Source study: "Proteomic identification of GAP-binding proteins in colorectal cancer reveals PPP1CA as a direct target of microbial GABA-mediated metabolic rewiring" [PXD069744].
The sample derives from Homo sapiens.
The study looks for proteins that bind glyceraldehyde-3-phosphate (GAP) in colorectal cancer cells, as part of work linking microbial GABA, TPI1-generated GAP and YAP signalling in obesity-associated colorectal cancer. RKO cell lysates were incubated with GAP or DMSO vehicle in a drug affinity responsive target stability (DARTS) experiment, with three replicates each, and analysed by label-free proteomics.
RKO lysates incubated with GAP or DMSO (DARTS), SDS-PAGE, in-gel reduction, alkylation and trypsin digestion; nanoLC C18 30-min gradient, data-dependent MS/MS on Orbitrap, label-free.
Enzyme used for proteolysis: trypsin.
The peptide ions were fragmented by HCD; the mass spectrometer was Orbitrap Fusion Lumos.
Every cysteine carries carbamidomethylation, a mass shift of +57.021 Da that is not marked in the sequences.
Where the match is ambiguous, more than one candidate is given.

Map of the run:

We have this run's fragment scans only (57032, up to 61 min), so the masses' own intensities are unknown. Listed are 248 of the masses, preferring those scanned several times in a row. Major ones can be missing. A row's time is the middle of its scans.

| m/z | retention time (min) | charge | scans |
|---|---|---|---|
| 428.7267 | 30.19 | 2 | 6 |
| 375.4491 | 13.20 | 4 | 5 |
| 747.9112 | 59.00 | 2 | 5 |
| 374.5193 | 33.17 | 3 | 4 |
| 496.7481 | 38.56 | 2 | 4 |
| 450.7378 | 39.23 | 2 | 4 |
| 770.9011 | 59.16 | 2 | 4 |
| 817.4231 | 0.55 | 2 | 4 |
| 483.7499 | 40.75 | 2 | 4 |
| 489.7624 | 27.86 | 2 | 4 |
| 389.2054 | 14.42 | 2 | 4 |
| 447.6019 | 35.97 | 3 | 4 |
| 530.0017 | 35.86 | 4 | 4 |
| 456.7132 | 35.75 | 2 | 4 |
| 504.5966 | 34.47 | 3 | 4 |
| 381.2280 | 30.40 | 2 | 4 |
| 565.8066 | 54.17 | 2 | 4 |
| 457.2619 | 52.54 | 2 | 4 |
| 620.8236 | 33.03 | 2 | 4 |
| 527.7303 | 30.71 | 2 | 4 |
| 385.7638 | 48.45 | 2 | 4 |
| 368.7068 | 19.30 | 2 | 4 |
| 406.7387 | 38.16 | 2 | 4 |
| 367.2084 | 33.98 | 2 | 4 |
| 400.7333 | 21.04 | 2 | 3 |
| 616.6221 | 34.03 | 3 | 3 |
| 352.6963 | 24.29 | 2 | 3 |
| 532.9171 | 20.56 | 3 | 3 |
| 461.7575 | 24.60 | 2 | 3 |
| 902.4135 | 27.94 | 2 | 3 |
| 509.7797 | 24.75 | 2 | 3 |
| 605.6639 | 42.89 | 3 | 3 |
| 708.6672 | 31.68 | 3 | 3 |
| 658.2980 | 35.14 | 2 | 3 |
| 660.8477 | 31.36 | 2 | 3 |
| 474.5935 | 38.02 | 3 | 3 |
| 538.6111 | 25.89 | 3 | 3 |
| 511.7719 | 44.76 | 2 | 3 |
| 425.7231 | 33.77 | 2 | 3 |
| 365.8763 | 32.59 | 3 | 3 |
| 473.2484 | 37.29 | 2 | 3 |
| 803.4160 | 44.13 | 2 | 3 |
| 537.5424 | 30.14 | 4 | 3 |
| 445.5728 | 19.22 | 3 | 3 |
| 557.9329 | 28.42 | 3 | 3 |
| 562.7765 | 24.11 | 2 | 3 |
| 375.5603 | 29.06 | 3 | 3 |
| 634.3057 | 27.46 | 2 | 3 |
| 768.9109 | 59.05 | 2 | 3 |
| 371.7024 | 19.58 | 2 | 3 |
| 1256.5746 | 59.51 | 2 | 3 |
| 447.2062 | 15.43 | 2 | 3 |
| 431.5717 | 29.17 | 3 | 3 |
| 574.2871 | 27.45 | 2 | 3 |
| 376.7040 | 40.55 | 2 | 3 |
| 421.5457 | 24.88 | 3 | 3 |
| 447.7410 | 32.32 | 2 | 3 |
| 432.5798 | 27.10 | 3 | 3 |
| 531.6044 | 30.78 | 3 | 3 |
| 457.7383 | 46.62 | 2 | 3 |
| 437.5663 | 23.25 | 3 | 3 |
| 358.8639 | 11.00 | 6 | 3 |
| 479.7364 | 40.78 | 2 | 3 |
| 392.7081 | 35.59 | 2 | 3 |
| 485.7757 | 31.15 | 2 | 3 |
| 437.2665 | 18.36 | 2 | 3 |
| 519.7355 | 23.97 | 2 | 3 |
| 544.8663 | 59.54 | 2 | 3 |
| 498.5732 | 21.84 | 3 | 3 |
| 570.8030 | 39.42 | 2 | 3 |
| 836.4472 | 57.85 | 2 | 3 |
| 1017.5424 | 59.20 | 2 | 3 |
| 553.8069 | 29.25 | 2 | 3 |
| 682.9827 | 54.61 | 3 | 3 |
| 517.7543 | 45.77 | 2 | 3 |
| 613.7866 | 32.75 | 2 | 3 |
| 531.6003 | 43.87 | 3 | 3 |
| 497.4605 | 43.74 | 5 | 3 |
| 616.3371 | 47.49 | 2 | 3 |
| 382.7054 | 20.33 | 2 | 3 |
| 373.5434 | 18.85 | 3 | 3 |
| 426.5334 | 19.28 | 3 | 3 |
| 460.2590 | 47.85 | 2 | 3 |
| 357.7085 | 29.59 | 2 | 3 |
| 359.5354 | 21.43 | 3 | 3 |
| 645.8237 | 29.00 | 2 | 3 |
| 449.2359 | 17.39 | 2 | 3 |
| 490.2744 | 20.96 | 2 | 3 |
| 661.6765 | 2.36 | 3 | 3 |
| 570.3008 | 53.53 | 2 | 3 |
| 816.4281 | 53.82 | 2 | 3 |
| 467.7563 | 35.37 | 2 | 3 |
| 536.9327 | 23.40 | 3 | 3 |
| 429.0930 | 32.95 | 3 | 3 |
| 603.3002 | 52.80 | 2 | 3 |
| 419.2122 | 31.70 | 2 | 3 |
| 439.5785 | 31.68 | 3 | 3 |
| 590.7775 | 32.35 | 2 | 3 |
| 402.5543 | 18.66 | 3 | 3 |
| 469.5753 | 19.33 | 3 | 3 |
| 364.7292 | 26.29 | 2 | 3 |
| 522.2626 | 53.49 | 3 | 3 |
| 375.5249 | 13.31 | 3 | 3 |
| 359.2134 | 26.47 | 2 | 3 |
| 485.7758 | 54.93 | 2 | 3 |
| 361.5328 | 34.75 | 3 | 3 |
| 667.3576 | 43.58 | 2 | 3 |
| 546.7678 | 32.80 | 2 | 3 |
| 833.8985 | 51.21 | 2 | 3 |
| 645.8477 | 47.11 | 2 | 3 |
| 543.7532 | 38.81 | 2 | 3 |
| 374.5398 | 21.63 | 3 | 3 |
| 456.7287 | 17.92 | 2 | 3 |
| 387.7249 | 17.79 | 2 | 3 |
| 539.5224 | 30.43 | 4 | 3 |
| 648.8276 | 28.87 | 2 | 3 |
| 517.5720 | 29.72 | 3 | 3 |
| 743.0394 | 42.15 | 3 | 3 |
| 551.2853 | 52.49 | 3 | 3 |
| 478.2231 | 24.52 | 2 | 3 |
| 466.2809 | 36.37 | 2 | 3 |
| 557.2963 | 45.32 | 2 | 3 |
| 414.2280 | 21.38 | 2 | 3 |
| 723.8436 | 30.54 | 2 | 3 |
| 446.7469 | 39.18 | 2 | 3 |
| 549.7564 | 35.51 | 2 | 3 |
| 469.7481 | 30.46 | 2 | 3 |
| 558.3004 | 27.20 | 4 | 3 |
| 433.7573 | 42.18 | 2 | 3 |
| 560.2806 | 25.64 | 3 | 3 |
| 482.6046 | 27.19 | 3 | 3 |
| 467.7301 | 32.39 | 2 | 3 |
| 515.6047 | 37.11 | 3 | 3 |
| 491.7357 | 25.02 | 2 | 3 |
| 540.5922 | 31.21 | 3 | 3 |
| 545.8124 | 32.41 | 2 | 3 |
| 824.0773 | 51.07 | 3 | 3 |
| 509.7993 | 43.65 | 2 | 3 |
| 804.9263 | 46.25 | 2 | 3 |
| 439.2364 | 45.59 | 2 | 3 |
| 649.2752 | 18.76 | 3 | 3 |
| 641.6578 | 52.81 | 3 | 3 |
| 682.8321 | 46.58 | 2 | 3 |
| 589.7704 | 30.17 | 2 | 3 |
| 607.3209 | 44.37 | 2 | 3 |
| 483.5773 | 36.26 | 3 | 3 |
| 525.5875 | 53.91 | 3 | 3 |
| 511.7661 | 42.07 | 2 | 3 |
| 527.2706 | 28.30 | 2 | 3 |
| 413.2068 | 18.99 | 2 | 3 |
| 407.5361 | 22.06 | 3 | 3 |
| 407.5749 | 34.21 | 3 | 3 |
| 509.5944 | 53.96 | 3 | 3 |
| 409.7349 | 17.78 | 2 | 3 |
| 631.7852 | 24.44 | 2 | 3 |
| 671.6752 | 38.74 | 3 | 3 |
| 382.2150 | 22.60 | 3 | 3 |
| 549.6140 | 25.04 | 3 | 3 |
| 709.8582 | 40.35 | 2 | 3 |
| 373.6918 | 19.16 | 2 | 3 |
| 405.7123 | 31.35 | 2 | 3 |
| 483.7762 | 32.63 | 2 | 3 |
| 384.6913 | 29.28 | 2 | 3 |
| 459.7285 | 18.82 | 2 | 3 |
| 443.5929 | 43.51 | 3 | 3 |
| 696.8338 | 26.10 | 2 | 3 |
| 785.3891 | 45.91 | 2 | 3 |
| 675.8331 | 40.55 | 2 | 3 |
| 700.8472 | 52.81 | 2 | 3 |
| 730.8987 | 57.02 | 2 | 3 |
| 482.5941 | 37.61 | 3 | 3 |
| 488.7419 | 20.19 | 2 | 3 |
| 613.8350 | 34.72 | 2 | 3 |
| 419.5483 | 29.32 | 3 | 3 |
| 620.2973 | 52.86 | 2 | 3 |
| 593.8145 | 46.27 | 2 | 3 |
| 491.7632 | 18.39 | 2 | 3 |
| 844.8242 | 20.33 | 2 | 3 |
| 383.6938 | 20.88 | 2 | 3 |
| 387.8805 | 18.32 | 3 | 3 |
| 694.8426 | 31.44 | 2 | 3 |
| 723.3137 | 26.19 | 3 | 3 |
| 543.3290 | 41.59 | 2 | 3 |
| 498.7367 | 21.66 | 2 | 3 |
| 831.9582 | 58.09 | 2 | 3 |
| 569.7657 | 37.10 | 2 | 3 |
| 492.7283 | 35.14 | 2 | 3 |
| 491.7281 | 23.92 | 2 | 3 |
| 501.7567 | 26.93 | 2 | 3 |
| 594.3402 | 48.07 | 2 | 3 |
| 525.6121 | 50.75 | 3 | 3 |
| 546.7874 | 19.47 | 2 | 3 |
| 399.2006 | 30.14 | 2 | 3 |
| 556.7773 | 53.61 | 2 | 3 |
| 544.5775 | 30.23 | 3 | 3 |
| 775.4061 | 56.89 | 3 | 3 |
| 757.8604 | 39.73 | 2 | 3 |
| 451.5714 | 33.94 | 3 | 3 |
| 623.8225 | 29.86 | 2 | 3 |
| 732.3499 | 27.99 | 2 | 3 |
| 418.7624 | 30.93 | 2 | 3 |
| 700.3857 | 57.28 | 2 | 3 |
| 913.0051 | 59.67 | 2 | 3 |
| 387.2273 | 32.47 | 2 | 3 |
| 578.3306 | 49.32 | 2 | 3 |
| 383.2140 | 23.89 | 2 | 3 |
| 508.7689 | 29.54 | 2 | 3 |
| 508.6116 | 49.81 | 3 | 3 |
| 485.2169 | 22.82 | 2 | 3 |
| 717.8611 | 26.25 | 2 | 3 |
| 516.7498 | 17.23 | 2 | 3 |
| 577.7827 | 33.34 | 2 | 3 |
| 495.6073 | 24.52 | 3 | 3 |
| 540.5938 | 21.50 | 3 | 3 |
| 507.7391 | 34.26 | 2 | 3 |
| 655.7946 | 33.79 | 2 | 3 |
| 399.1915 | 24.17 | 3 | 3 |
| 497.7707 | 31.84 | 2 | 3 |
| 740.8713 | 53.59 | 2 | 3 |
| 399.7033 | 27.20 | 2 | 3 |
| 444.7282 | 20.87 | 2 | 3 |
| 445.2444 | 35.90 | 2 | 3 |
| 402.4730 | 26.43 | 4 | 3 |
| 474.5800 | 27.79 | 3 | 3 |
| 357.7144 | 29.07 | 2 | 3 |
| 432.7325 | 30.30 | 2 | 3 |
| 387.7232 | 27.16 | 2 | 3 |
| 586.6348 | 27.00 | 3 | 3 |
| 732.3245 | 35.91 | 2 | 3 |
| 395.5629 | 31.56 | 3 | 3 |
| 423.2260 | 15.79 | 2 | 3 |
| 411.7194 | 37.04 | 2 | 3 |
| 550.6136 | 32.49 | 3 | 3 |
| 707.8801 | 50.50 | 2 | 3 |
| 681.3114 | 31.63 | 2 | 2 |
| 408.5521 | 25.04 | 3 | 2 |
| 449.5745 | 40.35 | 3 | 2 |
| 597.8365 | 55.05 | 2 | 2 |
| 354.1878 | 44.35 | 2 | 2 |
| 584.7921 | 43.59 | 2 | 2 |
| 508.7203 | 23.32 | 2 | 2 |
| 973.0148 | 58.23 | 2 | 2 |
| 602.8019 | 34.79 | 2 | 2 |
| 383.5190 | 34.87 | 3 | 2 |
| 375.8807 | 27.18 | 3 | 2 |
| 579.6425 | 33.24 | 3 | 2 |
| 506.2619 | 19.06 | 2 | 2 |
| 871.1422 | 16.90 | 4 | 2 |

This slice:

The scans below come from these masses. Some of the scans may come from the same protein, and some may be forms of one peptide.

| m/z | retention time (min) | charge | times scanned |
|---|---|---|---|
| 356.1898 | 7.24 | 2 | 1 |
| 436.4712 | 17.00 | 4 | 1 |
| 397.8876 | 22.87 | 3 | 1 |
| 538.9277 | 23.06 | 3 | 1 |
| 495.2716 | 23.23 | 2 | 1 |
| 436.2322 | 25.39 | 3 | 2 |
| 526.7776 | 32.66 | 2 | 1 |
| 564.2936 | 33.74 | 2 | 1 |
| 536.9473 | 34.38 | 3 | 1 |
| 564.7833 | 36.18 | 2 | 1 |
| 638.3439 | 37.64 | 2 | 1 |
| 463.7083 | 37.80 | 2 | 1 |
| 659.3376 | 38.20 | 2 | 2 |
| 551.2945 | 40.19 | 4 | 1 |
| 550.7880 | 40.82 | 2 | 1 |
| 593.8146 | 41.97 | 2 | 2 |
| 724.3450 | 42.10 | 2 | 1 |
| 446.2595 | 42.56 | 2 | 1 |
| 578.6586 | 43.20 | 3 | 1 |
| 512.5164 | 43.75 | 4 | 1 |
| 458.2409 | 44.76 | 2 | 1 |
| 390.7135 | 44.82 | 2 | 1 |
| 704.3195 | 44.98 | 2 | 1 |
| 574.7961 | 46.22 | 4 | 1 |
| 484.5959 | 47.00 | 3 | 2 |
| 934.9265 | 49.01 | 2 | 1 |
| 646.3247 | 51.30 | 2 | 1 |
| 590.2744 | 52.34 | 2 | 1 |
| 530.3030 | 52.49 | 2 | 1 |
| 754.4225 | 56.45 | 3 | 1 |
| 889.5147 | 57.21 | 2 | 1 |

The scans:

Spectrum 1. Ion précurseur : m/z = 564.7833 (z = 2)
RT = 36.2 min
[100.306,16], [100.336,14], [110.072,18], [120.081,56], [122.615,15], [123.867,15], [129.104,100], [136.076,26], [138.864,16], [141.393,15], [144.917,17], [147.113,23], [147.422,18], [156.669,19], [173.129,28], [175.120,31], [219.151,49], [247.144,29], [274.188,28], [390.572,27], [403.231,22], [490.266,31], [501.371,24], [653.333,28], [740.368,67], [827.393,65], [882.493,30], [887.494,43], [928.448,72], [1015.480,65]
Annotation: 928.45 y_8 | 740.37 y_6 | 1015.48 y_9 | 827.39 y_7 | 175.12 y_1 | 490.27 y_4 | 173.13 a_2 | 653.33 y_5 | 274.19 y_2 | 136.08 imm. Y | 403.23 y_3
Interpretation: LSTSSYSQ[Deamidated]VR [confident, 98%]
Protein: Proteasome activator complex subunit 4 (PSME4, Q14997)

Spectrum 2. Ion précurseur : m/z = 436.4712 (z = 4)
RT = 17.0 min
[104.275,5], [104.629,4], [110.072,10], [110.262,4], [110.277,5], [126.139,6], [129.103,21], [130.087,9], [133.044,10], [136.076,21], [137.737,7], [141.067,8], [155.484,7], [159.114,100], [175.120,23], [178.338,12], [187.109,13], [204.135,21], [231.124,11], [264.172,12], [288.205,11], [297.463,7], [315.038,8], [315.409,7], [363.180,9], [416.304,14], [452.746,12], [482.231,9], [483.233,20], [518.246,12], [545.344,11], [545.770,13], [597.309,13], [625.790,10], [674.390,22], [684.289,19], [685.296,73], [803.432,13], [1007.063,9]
Annotation: 175.12 y_1 | 674.39 y_5 | 416.30 y_3 | 545.77 y_9^2 | 803.43 y_6 | 452.75 y_7^2 | 264.17 y_4-H2O^2 | 545.34 y_4 | 288.21 y_2 | 110.07 imm. H | 625.79 y_10^2 | 133.04 imm. C(cam) | 363.18 b_3-NH3
Interpretation: KHNLCGETEEEKIR [confident, 99%]
Protein: Glutathione S-transferase Mu 1 (GSTM1, P09488) (or a close relative)

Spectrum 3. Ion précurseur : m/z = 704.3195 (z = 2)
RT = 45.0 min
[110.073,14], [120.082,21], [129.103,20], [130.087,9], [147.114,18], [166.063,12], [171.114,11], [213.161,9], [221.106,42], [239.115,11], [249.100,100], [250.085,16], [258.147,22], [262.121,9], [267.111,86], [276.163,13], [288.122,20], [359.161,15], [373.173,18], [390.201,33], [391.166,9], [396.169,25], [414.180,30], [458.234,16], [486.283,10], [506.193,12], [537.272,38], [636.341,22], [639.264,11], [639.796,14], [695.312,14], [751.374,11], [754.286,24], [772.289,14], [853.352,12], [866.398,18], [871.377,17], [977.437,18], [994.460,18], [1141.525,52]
Annotation: 249.10 b_2-H2O | 267.11 b_2 | 1141.53 y_9 | 537.27 y_4 | 390.20 y_3 | 414.18 b_3 | 396.17 b_3-H2O | 754.29 b_6-H2O | 258.15 y_2-H2O | 636.34 y_5 | 120.08 imm. F | 129.10 y_1-H2O | 147.11 y_1 | 866.40 y_7 | 994.46 y_8 | 977.44 y_8-NH3 | 373.17 y_3-NH3 | 639.80 y_10^2 | 695.31 parent-H2O^2 | 110.07 imm. H | 772.29 b_6 | 506.19 int FQDD | 853.35 b_7-H2O | 751.37 y_6 | 239.12 a_2 | 639.26 b_5-H2O | 262.12 int FN | 391.17 int FQD | 130.09 y_1-NH3
Interpretation: EHFQDDVFNEK [confident, 99%]
Protein: Nicotinamide phosphoribosyltransferase (NAMPT, P43490)

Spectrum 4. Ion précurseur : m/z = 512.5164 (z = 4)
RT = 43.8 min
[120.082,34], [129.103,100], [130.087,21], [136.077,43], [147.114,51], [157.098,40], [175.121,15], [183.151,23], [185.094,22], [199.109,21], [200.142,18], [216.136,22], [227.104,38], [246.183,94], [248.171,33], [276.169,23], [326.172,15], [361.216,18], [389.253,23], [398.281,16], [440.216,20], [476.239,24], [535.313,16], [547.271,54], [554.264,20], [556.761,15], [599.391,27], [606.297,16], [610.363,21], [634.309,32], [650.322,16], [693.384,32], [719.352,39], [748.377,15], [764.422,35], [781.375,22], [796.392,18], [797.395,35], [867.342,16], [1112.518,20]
Annotation: 129.10 y_1-H2O | 246.18 y_2 | 147.11 y_1 | 136.08 imm. Y | 157.10 a_2 | 719.35 y_12^2 | 634.31 b_17^3 | 476.24 y_4 | 185.09 b_2 | 130.09 y_1-NH3 | 610.36 b_6 | 440.22 y_7-NH3^2 | 1112.52 y_9 | 361.22 y_3 | 606.30 y_10^2 | 556.76 y_9^2 | 326.17 int PEV
Interpretation: SPSKPLPEVTDEYKN[Deamidated]DVK [fairly confident, 90%]
Protein: Lupus La protein (SSB, P05455)

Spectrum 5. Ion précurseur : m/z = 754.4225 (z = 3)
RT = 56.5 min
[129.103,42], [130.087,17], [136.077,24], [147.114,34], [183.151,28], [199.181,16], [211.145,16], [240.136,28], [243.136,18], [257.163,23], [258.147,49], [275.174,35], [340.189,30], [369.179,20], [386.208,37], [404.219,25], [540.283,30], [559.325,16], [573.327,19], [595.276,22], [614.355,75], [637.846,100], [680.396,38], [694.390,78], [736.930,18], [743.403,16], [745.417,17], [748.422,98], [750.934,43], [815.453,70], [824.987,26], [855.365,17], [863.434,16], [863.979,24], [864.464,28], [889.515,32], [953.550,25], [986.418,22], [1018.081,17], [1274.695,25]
Annotation: 637.85 b_11-H2O^2 | 748.42 parent-H2O^3 | 694.39 b_12-H2O^2 | 614.36 y_5 | 815.45 b_14-H2O^2 | 258.15 y_2-NH3 | 750.93 b_13-H2O^2 | 129.10 y_1-H2O | 386.21 y_3-H2O | 275.17 y_2 | 147.11 y_1 | 889.52 y_15^2 | 340.19 int LEP | 864.46 b_7-H2O | 183.15 int PI-CO | 824.99 y_14^2 | 404.22 y_3 | 953.55 y_16^2 | 1274.70 b_11-H2O | 863.98 b_15-H2O^2 | 257.16 y_2-H2O | 595.28 b_5-H2O | 573.33 b_10-H2O^2 | 243.14 int EI | 1018.08 y_17^2 | 130.09 y_1-NH3 | 743.40 y_6 | 211.15 int PI
Interpretation: EPEKEIRPALELLEPIEQK [confident, 99%]
Protein: Rab GDP dissociation inhibitor beta (GDI2, P50395)

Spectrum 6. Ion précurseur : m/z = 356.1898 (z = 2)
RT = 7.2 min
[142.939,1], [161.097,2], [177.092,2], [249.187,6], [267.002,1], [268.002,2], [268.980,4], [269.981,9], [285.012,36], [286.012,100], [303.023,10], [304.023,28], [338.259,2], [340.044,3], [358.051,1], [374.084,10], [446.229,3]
Annotation: 446.23 y_4
Interpretation: PPAPSDK [tentative, 50%]; else other [tentative, 50%]
Protein: Heme-binding protein 1 (HEBP1, Q9NRV9), if the peptide is right

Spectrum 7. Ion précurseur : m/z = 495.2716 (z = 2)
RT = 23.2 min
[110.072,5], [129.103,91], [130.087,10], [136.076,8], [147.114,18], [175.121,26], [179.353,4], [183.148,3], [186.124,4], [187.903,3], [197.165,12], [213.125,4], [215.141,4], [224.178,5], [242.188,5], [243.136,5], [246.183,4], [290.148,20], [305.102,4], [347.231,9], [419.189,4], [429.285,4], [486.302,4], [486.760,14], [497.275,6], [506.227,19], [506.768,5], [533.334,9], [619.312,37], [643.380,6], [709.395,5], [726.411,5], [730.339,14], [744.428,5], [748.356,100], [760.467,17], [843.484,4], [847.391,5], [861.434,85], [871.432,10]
Annotation: 748.36 y_6 | 861.43 y_7 | 619.31 y_5 | 175.12 y_1 | 290.15 y_2 | 506.23 y_4 | 486.76 parent-NH3^2 | 730.34 y_6-H2O | 242.19 b_2 | 224.18 b_2-H2O | 243.14 int LE | 419.19 y_3 | 215.14 int LE-CO
Interpretation: KLELSEN[Deamidated]R [confident, 99%]
Protein: Acidic leucine-rich nuclear phosphoprotein 32 family member B (ANP32B, Q92688)

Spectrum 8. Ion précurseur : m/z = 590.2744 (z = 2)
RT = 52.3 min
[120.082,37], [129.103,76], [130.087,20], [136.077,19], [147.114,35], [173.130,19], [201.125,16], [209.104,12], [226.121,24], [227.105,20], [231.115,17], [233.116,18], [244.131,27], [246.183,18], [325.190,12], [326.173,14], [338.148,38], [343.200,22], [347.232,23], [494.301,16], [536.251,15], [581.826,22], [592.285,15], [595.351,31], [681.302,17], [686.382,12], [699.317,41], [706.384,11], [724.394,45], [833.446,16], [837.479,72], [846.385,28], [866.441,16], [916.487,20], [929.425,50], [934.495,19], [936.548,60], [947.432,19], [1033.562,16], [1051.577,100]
Annotation: 929.43 b_8-H2O | 699.32 b_6 | 338.15 b_3 | 120.08 imm. F | 846.39 b_7 | 136.08 imm. Y | 947.43 b_8 | 233.12 y_2 | 681.30 b_6-H2O | 536.25 b_5 | 209.10 b_2
Interpretation: AHEPTYFTVD [confident, 99%]
Protein: Filamin-A (FLNA, P21333)

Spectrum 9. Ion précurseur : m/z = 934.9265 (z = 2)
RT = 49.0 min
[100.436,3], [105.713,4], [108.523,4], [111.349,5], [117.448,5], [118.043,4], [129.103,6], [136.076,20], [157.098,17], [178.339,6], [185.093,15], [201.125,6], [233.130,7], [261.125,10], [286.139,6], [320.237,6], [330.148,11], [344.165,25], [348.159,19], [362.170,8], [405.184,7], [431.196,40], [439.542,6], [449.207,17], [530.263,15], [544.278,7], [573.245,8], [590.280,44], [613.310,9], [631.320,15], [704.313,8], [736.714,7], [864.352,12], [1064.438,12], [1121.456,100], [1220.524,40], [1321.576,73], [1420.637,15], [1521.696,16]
Annotation: 1121.46 y_10 | 1321.58 y_12 | 590.28 y_5 | 431.20 b_4-H2O | 1220.52 y_11 | 136.08 imm. Y | 348.16 b_3 | 157.10 a_2 | 449.21 b_4 | 1521.70 y_14 | 185.09 b_2 | 1420.64 y_13 | 530.26 b_5-H2O | 631.32 b_6-H2O | 864.35 y_7 | 1064.44 y_9 | 330.15 b_3-H2O | 261.13 int PY | 573.25 y_5-NH3 | 704.31 y_6 | 233.13 int PY-CO | 201.13 int TV
Interpretation: SPYTVTVGQ[Deamidated]ACNPSACR [fairly confident, 95%]
Protein: Filamin-A (FLNA, P21333)

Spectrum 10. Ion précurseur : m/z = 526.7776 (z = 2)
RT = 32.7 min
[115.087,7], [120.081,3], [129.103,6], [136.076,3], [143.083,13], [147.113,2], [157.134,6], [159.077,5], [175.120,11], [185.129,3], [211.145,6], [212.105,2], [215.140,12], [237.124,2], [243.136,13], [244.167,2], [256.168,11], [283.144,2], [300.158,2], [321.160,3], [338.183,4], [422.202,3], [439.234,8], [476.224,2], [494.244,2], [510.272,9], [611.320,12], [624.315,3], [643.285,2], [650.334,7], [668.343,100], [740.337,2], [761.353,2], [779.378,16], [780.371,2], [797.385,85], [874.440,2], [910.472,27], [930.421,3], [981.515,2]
Annotation: 668.34 y_6 | 797.39 y_7 | 910.47 y_8 | 779.38 y_7-H2O | 243.14 int LE | 143.08 b_2 | 215.14 int LE-CO | 611.32 y_5 | 256.17 b_3 | 175.12 y_1 | 510.27 y_4 | 439.23 y_3 | 650.33 y_6-H2O | 115.09 a_2 | 157.13 int AL-CO | 159.08 int GT | 338.18 y_2 | 185.13 int AL | 321.16 y_2-NH3 | 136.08 imm. Y | 981.52 y_9 | 300.16 int LEG
Interpretation: AALEGTATYR [confident, 99%]
Protein: Heme-binding protein 1 (HEBP1, Q9NRV9)

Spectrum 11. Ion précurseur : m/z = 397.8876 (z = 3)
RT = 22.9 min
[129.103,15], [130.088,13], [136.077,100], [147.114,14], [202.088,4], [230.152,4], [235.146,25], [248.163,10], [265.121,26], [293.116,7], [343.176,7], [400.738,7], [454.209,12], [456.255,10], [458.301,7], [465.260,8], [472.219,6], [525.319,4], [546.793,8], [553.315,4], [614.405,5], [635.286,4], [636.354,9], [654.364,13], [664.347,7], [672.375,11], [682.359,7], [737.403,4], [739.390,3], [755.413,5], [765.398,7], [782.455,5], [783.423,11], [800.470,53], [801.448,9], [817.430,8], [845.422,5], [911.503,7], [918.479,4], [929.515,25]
Annotation: 136.08 imm. Y | 800.47 y_7 | 265.12 int YE-CO | 235.15 a_2 | 929.52 y_8 | 129.10 y_1-H2O | 147.11 y_1 | 130.09 y_1-NH3 | 248.16 y_2 | 456.26 y_8-H2O^2 | 465.26 y_8^2 | 546.79 y_9^2 | 343.18 int GER | 458.30 y_4 | 400.74 y_7^2 | 911.50 y_8-H2O | 293.12 int YE | 472.22 int EGER | 614.41 y_5 | 782.46 y_7-H2O | 230.15 y_2-H2O
Interpretation: VYEGERPLTK [confident, 99%]
Protein: Endoplasmic reticulum chaperone BiP (HSPA5, P11021)

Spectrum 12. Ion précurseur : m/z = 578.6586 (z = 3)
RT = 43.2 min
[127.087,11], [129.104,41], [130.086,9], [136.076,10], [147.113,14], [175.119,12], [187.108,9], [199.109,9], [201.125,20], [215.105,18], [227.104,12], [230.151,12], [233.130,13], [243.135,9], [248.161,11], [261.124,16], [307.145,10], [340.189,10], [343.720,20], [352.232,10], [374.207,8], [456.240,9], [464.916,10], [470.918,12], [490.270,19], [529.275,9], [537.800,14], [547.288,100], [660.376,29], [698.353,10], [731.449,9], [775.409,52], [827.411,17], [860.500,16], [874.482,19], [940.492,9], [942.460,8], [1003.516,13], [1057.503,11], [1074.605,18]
Annotation: 547.29 y_6 | 775.41 y_8 | 129.10 y_1-H2O | 660.38 y_7 | 490.27 y_5 | 874.48 y_9 | 215.11 int VD | 1074.61 b_9 | 261.12 int PY | 860.50 b_7 | 147.11 y_1 | 537.80 b_9^2 | 1003.52 y_10 | 233.13 int PY-CO | 230.15 b_2 | 248.16 y_2 | 136.08 imm. Y | 130.09 y_1-NH3 | 731.45 b_6 | 243.14 int IQ[Deamidated] | 529.28 y_6-H2O | 187.11 int VD-CO
Interpretation: KTKPYIQ[Deamidated]VDIGGGQTK [confident, 99%]
Protein: Endoplasmic reticulum chaperone BiP (HSPA5, P11021)

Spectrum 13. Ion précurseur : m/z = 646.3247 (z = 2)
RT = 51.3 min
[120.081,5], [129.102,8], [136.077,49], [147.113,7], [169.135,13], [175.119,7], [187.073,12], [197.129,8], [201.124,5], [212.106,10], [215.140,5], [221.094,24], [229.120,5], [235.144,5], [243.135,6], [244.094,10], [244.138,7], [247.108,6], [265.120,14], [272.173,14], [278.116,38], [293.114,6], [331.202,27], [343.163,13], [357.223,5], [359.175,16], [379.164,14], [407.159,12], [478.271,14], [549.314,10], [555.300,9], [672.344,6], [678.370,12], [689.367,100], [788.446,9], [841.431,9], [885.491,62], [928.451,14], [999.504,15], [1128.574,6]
Annotation: 689.37 y_6 | 885.49 y_8 | 136.08 imm. Y | 278.12 b_3 | 331.20 y_3 | 221.09 b_2 | 359.18 int PNF | 379.16 a_4 | 478.27 y_4 | 169.14 int PV-CO | 187.07 int GQ[Deamidated] | 407.16 b_4 | 244.09 int GGQ[Deamidated] | 212.11 int PN | 555.30 int PVPNF | 788.45 y_7 | 197.13 int PV | 129.10 y_1-H2O | 147.11 y_1 | 672.34 y_6-NH3 | 1128.57 y_11 | 120.08 imm. F
Interpretation: YGGQ[Deamidated]PVPNFPSK [confident, 99%]
Protein: Filamin-A (FLNA, P21333)

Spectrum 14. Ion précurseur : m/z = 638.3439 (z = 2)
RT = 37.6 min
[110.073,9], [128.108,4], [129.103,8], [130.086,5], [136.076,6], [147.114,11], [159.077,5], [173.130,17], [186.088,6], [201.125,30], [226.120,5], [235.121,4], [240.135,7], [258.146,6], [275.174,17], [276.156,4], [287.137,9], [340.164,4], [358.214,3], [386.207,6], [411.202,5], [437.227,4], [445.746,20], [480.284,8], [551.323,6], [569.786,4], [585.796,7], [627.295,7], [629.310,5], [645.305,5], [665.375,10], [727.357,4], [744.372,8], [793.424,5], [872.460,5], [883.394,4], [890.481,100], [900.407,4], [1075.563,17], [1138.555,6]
Annotation: 890.48 y_8 | 201.13 b_2 | 445.75 y_8^2 | 173.13 a_2 | 1075.56 y_10 | 147.11 y_1 | 287.14 int TGQ | 129.10 y_1-H2O | 480.28 y_4 | 240.14 b_3-H2O | 186.09 int GQ | 386.21 b_4 | 551.32 y_5 | 258.15 b_3 | 159.08 int TG | 793.42 y_7 | 645.31 int PQNASF | 130.09 y_1-NH3 | 411.20 int GQPQ | 226.12 int QP | 340.16 int PQN | 437.23 y_8-NH3^2 | 358.21 a_4
Interpretation: VTGQPQNASFVK [confident, 99%]
Protein: Torsin-1A-interacting protein 1 (TOR1AIP1, Q5JTV8)

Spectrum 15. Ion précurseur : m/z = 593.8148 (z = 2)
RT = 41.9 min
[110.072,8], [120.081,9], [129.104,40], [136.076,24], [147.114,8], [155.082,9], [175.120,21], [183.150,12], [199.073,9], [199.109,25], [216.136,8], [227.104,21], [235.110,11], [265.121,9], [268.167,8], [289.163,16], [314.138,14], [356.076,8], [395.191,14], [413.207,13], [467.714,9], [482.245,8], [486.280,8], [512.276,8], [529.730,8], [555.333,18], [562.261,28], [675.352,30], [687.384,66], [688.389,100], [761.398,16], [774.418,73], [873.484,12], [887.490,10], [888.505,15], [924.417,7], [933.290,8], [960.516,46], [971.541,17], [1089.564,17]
Annotation: 774.42 y_8 | 960.52 y_10 | 675.35 y_7 | 562.26 y_6 | 199.11 a_2 | 175.12 y_1 | 227.10 b_2 | 1089.56 y_11 | 289.16 y_3 | 395.19 b_4-H2O | 314.14 b_3 | 413.21 b_4 | 873.48 y_9 | 512.28 b_5
Interpretation: PESVVLGTDGGR [confident, 99%]
Protein: SEC23-interacting protein (SEC23IP, Q9Y6Y8)

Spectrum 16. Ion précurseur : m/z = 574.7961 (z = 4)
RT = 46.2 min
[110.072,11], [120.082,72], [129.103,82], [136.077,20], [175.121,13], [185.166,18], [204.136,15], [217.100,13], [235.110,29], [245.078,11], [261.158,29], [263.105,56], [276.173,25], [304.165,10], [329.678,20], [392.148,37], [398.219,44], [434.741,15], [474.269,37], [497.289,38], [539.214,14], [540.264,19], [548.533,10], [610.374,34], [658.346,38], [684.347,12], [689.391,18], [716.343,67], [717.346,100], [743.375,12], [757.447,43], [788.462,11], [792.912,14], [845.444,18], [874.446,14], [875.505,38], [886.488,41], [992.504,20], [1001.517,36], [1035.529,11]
Annotation: nothing assigned
Interpretation: no peptide assigned

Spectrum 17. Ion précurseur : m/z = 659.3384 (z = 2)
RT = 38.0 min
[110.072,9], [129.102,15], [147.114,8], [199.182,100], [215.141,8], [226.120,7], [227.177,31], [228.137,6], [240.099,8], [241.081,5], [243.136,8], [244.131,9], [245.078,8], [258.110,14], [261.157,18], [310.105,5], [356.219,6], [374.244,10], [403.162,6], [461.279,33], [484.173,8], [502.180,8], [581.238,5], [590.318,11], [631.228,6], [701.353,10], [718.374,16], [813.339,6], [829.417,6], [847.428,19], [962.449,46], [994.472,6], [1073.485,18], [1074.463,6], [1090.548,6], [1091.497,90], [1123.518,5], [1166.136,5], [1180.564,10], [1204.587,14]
Annotation: 199.18 a_2 | 1091.50 y_9 | 962.45 y_8 | 461.28 y_4 | 227.18 b_2 | 847.43 y_7 | 1073.49 y_9-H2O | 261.16 y_2 | 718.37 y_6 | 129.10 y_1-H2O | 1204.59 y_10 | 258.11 int Q[Deamidated]Q | 590.32 y_5 | 701.35 y_6-NH3 | 374.24 y_3 | 244.13 y_2-NH3 | 502.18 int EDQ[Deamidated]Q | 245.08 int ED | 147.11 y_1 | 215.14 int IE-CO | 243.14 int IE | 1074.46 y_9-NH3 | 356.22 b_3 | 829.42 y_7-H2O | 228.14 int LN
Interpretation: IIEDQ[Deamidated]QESLNK [confident, 98%]
Protein: Lupus La protein (SSB, P05455)

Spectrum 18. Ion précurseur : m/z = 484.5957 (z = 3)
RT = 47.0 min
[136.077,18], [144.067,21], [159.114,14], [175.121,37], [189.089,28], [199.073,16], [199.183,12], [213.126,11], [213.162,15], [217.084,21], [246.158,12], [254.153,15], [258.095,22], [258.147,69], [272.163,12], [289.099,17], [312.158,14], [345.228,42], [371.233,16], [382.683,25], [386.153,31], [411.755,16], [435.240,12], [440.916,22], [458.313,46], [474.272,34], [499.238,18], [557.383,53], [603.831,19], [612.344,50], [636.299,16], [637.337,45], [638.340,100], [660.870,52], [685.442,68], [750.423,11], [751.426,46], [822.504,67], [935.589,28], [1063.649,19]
Annotation: 685.44 y_6 | 822.50 y_7 | 557.38 y_5 | 660.87 y_11^2 | 612.34 y_10^2 | 458.31 y_4 | 345.23 y_3 | 175.12 y_1 | 386.15 int PCQ | 935.59 y_8 | 258.10 int PC | 440.92 y_11^3 | 603.83 y_10-NH3^2 | 1063.65 y_9 | 499.24 int PCQL | 289.10 int CQ | 636.30 int PCQLH | 411.76 y_7^2 | 213.16 int VI | 246.16 y_2
Interpretation: MPCQLHQVIVAR [confident, 99%]
Protein: Calpain-2 catalytic subunit (CAPN2, P17655)

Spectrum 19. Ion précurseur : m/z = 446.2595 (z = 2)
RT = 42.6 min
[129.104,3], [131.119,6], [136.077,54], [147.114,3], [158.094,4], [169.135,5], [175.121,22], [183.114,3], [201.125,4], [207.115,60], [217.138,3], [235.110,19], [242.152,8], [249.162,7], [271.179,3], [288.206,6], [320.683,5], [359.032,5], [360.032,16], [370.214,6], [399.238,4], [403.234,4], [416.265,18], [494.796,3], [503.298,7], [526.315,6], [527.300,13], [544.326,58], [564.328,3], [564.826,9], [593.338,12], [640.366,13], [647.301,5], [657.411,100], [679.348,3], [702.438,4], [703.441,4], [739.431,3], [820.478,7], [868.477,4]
Annotation: 657.41 y_5 | 207.12 a_2 | 544.33 y_4 | 136.08 imm. Y | 175.12 y_1 | 235.11 b_2 | 416.27 y_3 | 527.30 y_4-NH3 | 242.15 int LQ | 820.48 y_6 | 526.32 y_4-H2O | 288.21 y_2 | 370.21 int LQQ | 158.09 y_1-NH3 | 399.24 y_3-NH3 | 271.18 y_2-NH3
Interpretation: AYLQQLR [confident, 99%]
Protein: Actin-related protein 2/3 complex subunit 3 (ARPC3, O15145)

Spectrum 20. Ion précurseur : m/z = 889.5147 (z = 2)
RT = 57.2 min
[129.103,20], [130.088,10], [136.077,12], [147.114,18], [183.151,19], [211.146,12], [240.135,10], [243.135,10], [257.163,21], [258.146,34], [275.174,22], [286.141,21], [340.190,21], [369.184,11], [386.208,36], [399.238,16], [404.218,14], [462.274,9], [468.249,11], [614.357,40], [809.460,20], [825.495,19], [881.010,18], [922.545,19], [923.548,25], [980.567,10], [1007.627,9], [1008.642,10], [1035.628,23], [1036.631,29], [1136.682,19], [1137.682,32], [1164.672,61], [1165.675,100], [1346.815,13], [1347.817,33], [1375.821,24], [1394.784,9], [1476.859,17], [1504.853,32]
Compared with scan 5, the neutral mass is about 483.23 Da lighter. The peaks in common include that scan's y_1, y_2, y_3 and y_5.
Annotation: 1164.67 b_10 | 614.36 y_5 | 386.21 y_3-H2O | 258.15 y_2-NH3 | 1036.63 b_9+i | 1035.63 b_9 | 275.17 y_2 | 340.19 int LEP | 257.16 y_2-H2O | 809.46 b_7 | 129.10 y_1-H2O | 922.55 b_8 | 1136.68 a_10 | 881.01 parent-NH3^2 | 147.11 y_1 | 399.24 b_3 | 404.22 y_3 | 468.25 int PIEQ | 130.09 y_1-NH3 | 243.14 b_2 | 1007.63 a_9
Interpretation: EIRPALELLEPIEQK [confident, 99%]
Protein: Rab GDP dissociation inhibitor beta (GDI2, P50395)

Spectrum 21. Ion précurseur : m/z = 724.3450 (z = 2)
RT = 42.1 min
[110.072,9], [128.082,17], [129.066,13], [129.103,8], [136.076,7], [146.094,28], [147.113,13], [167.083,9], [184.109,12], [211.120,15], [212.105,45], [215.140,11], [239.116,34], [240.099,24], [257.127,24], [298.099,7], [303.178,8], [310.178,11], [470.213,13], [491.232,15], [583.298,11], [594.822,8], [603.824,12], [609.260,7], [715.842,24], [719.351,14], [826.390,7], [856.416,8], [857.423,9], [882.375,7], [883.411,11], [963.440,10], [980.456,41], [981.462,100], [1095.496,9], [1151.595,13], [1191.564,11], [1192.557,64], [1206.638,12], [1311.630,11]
Annotation: 980.46 y_8 | 239.12 b_2-H2O | 257.13 b_2 | 240.10 b_2-NH3 | 715.84 parent-NH3^2 | 147.11 y_1 | 470.21 y_3 | 1191.56 y_10 | 583.30 y_4 | 883.41 y_7 | 310.18 y_2 | 963.44 y_8-NH3 | 129.10 y_1-H2O | 136.08 imm. Y | 826.39 y_6
Interpretation: QQPNPGNELCYK [confident, 99%]
Protein: Tubulin--tyrosine ligase-like protein 12 (TTLL12, Q14166)

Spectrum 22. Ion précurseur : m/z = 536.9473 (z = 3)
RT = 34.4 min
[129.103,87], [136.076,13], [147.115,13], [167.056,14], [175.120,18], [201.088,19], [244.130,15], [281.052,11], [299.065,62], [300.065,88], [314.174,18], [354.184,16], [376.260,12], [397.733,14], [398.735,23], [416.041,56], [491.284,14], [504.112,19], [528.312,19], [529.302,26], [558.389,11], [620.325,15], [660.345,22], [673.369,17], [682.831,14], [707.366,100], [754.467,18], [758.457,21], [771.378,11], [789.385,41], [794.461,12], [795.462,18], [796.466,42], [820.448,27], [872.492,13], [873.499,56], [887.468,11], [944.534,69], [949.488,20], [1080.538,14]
Annotation: 707.37 y_6 | 129.10 y_1-H2O | 789.39 b_7 | 820.45 y_7 | 529.30 b_5 | 660.35 b_6 | 949.49 y_8 | 314.17 int AEL | 354.18 y_6^2 | 620.33 y_5 | 491.28 y_4 | 1080.54 y_9 | 147.12 y_1 | 376.26 y_3 | 771.38 b_7-H2O
Interpretation: SKAELMEISEDKTK [confident, 99%]
Protein: Lupus La protein (SSB, P05455)

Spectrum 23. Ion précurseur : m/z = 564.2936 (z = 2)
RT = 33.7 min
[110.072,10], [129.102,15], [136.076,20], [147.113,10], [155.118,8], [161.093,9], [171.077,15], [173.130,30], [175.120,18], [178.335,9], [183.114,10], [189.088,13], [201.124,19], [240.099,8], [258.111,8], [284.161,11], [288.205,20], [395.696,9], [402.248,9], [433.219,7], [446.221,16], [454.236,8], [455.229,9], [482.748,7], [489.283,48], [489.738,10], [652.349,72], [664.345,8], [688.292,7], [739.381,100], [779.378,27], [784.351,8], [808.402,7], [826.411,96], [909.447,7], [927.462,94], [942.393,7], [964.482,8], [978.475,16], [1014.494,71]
Compared with scan 1, this peptide measures about 0.98 Da lighter. Shared peaks include scan 1's y_1. Moved by the same mass: that scan's y_3 to 402.25, y_4 to 489.28, y_5 to 652.35, y_6 to 739.38, y_7 to 826.41.
Annotation: 739.38 y_6 | 826.41 y_7 | 927.46 y_8 | 652.35 y_5 | 1014.49 y_9 | 489.28 y_4 | 173.13 a_2 | 136.08 imm. Y | 201.12 b_2 | 175.12 y_1 | 171.08 int ST-H2O | 189.09 int ST | 284.16 b_3-H2O | 183.11 b_2-H2O | 402.25 y_3 | 161.09 int ST-CO | 455.23 y_8-H2O^2 | 909.45 y_8-H2O | 808.40 y_7-H2O
Interpretation: LSTSSYSQVR [confident, 99%]
Protein: Proteasome activator complex subunit 4 (PSME4, Q14997)

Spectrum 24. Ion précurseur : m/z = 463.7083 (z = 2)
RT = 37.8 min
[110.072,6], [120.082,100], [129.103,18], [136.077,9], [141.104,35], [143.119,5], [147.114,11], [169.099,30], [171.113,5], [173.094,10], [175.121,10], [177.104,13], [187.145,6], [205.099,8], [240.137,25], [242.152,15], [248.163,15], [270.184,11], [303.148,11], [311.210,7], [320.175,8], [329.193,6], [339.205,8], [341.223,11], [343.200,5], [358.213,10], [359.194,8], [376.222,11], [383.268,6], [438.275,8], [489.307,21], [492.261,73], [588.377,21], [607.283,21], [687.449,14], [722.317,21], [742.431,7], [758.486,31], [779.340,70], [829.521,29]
Annotation: 120.08 imm. F | 492.26 y_4 | 779.34 y_7 | 607.28 y_5 | 722.32 y_6 | 177.10 a_2 | 173.09 y_2 | 136.08 imm. Y | 205.10 b_2 | 320.18 int YR | 329.19 y_3
Interpretation: FGDDYRPG [confident, 99%]
Protein: Heparan sulfate 2-O-sulfotransferase 1 (HS2ST1, Q7LGA3)

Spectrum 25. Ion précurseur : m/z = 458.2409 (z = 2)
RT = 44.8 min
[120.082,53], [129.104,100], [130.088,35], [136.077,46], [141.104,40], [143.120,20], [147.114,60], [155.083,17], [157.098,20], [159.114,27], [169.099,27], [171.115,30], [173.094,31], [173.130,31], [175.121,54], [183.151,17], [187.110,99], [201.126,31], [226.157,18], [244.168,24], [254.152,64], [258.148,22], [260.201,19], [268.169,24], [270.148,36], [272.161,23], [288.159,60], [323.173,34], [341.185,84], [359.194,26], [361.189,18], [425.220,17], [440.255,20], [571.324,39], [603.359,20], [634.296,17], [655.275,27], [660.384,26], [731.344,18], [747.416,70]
Annotation: nothing assigned
Interpretation: no reliable match

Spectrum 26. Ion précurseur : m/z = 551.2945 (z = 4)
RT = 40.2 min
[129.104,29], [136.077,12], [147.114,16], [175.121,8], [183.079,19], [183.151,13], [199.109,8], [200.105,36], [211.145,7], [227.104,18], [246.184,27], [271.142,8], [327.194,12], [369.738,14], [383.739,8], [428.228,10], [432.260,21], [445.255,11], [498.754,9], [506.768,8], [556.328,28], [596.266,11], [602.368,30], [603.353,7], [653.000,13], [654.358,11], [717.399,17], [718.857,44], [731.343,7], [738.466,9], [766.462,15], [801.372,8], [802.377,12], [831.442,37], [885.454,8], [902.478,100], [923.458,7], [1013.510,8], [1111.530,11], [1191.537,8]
Annotation: 718.86 y_12^2 | 129.10 y_1-H2O | 556.33 b_5 | 246.18 y_2 | 432.26 b_8^2 | 147.11 y_1 | 766.46 b_7 | 653.00 b_17^3 | 327.19 b_6^2 | 136.08 imm. Y | 654.36 b_12^2 | 1111.53 y_9 | 428.23 b_4 | 738.47 a_7 | 383.74 b_7^2 | 603.35 y_5
Interpretation: RSPSKPLPEVTDEYKNDVK [confident, 99%]
Protein: Lupus La protein (SSB, P05455)

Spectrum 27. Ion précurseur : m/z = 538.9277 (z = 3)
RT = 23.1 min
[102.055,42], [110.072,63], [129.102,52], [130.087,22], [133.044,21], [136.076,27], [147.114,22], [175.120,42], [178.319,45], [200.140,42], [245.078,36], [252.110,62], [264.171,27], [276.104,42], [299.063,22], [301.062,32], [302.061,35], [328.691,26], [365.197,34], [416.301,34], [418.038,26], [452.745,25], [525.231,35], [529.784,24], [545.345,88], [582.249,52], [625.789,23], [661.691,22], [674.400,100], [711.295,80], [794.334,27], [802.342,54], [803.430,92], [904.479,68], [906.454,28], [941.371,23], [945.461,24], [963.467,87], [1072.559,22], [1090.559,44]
Against scan 2, the neutral mass is about 128.09 Da lighter. Shared peaks include that scan's y_1, y_3, y_4, y_6, y_7^2 and y_10^2.
Annotation: 803.43 y_6 | 545.35 y_4 | 711.30 b_6 | 904.48 y_7 | 110.07 imm. H | 252.11 b_2 | 582.25 b_5 | 200.14 y_3-NH3^2 | 102.06 imm. E | 175.12 y_1 | 525.23 b_4 | 365.20 b_3 | 416.30 y_3 | 264.17 y_4-H2O^2 | 794.33 b_7-H2O | 328.69 y_5-H2O^2 | 452.75 y_7^2 | 625.79 y_10^2 | 133.04 imm. C(cam)
Interpretation: HNLCGETEEEKIR [confident, 99%]
Protein: Glutathione S-transferase Mu 1 (GSTM1, P09488) (or a close relative)

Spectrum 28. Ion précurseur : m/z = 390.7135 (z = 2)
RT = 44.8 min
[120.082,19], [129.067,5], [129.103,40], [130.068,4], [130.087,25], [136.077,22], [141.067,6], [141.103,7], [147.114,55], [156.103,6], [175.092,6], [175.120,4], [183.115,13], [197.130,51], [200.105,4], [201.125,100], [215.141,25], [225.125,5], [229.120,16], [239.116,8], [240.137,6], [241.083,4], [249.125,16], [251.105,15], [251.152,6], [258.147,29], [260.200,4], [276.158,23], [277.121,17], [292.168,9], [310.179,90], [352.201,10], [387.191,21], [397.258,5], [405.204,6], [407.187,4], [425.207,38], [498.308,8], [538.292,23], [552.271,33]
Annotation: nothing assigned
Interpretation: no peptide assigned

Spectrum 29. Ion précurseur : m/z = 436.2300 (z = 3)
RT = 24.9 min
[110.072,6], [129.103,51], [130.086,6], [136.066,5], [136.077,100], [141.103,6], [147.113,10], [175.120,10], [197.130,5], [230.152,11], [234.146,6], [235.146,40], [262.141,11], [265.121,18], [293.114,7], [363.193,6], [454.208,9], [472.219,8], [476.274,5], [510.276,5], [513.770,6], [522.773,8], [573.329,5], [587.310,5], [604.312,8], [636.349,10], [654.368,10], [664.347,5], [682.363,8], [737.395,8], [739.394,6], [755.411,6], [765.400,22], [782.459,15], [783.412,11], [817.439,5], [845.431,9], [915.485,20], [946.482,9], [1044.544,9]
Compared with scan 11, this peptide measures about 115.03 Da heavier. Moved by the same mass: scan 11's y_1 to 262.14 (y_2 here), y_2 to 363.19 (y_3 here), y_4 to 573.33 (y_5 here), y_7 to 915.49 (y_8 here), y_8 to 1044.54 (y_9 here).
Annotation: 136.08 imm. Y | 235.15 a_2 | 915.49 y_8 | 265.12 int YE-CO | 262.14 y_2 | 230.15 int TK | 1044.54 y_9 | 604.31 y_10^2 | 522.77 y_9^2 | 472.22 int EGER | 293.11 int YE | 513.77 y_9-H2O^2 | 363.19 y_3 | 587.31 b_10^2 | 476.27 y_4 | 573.33 y_5
Interpretation: VYEGERPLTKD [confident, 99%]
Protein: Endoplasmic reticulum chaperone BiP (HSPA5, P11021)

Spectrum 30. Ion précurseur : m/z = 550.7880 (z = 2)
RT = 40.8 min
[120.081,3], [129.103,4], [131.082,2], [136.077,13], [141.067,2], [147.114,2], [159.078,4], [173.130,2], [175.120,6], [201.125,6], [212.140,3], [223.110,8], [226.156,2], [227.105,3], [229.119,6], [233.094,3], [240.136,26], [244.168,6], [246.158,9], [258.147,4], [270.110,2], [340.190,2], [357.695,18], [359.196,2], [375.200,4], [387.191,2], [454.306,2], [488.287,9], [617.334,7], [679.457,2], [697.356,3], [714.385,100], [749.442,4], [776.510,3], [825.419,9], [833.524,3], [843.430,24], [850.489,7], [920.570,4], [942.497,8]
Annotation: 714.39 y_6 | 240.14 b_3-H2O | 843.43 y_7 | 357.70 y_6^2 | 246.16 y_2 | 825.42 y_7-H2O | 488.29 y_4 | 942.50 y_8 | 617.33 y_5 | 229.12 int VE | 175.12 y_1 | 201.13 int TV | 258.15 b_3 | 159.08 b_2 | 375.20 y_3 | 227.11 int EP | 697.36 y_6-NH3 | 131.08 a_2 | 359.20 a_4 | 141.07 b_2-H2O | 173.13 int TV-CO | 340.19 int PQ[Deamidated]L | 387.19 b_4
Interpretation: GTVEPQ[Deamidated]LEAR [confident, 99%]
Protein: Filamin-A (FLNA, P21333)

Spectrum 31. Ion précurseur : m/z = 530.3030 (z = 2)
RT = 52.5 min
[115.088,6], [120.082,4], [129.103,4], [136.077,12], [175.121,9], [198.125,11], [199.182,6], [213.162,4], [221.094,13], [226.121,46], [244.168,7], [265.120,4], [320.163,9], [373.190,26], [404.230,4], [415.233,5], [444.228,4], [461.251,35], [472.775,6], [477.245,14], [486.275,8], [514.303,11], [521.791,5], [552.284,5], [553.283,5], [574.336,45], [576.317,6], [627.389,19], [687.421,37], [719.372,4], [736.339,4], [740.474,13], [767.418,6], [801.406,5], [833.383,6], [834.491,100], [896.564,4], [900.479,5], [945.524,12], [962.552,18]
Annotation: 834.49 y_8 | 226.12 b_2 | 574.34 y_6 | 687.42 y_7 | 461.25 y_5 | 373.19 b_3 | 962.55 y_9 | 945.52 y_9-NH3 | 198.13 a_2 | 175.12 y_1 | 486.28 b_4 | 472.78 y_9-H2O^2 | 767.42 b_8-NH3 | 521.79 parent-NH3^2 | 120.08 imm. F | 444.23 y_5-NH3 | 404.23 y_4
Interpretation: PQFIIGGATR [confident, 99%]
Protein: Calpain-2 catalytic subunit (CAPN2, P17655)

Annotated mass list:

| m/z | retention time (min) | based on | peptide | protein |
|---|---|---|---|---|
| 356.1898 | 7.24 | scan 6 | PPAPSDK (only a guess) | HEBP1, if the peptide is right |
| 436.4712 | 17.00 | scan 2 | KHNLCGETEEEKIR | GSTM1 (or a close relative) |
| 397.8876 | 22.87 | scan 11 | VYEGERPLTK | HSPA5 |
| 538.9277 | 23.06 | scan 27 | HNLCGETEEEKIR | GSTM1 (or a close relative) |
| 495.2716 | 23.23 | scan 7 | KLELSEN[Deamidated]R | ANP32B |
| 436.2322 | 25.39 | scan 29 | VYEGERPLTKD | HSPA5 |
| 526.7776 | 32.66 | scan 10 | AALEGTATYR | HEBP1 |
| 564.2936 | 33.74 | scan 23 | LSTSSYSQVR | PSME4 |
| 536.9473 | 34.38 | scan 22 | SKAELMEISEDKTK | SSB |
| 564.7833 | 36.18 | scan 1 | LSTSSYSQ[Deamidated]VR | PSME4 |
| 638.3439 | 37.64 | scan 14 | VTGQPQNASFVK | TOR1AIP1 |
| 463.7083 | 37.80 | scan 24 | FGDDYRPG | HS2ST1 |
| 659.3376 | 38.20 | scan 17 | IIEDQ[Deamidated]QESLNK | SSB |
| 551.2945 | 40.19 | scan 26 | RSPSKPLPEVTDEYKNDVK | SSB |
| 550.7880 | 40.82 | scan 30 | GTVEPQ[Deamidated]LEAR | FLNA |
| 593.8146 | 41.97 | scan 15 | PESVVLGTDGGR | SEC23IP |
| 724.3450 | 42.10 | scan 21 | QQPNPGNELCYK | TTLL12 |
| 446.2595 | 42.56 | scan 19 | AYLQQLR | ARPC3 |
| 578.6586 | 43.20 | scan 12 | KTKPYIQ[Deamidated]VDIGGGQTK | HSPA5 |
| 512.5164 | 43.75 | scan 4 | SPSKPLPEVTDEYKN[Deamidated]DVK | SSB |
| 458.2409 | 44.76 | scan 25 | unassigned | - |
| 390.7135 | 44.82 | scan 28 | unassigned | - |
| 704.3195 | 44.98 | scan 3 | EHFQDDVFNEK | NAMPT |
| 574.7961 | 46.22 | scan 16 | unassigned | - |
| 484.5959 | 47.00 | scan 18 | MPCQLHQVIVAR | CAPN2 |
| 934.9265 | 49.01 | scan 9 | SPYTVTVGQ[Deamidated]ACNPSACR | FLNA |
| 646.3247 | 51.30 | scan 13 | YGGQ[Deamidated]PVPNFPSK | FLNA |
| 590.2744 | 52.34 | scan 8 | AHEPTYFTVD | FLNA |
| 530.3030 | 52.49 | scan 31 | PQFIIGGATR | CAPN2 |
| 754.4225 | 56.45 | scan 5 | EPEKEIRPALELLEPIEQK | GDI2 |
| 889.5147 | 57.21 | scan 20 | EIRPALELLEPIEQK | GDI2 |

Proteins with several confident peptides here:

- Scans 2 and 27: 2 peptides of Glutathione S-transferase Mu 1 (GSTM1, P09488). These scans cover residues 83-96 of its 218 residues. Each could also come from a close relative.
- Scans 4, 17, 22 and 26: 4 peptides of Lupus La protein (SSB, P05455). These scans cover residues 75-88, 91-109 and 318-328 of its 408 residues.
- Scans 5 and 20: 2 peptides of Rab GDP dissociation inhibitor beta (GDI2, P50395). These scans cover residues 361-379 of its 445 residues.
- Scans 8, 9, 13 and 30: 4 peptides of Filamin-A (FLNA, P21333). These scans cover residues 428-437, 468-484, 786-795 and 1235-1246 of its 2647 residues.
- Scans 11, 12 and 29: 3 peptides of Endoplasmic reticulum chaperone BiP (HSPA5, P11021). These scans cover residues 123-138 and 465-475 of its 654 residues.
- Scans 18 and 31: 2 peptides of Calpain-2 catalytic subunit (CAPN2, P17655). These scans cover residues 85-94 and 638-649 of its 700 residues.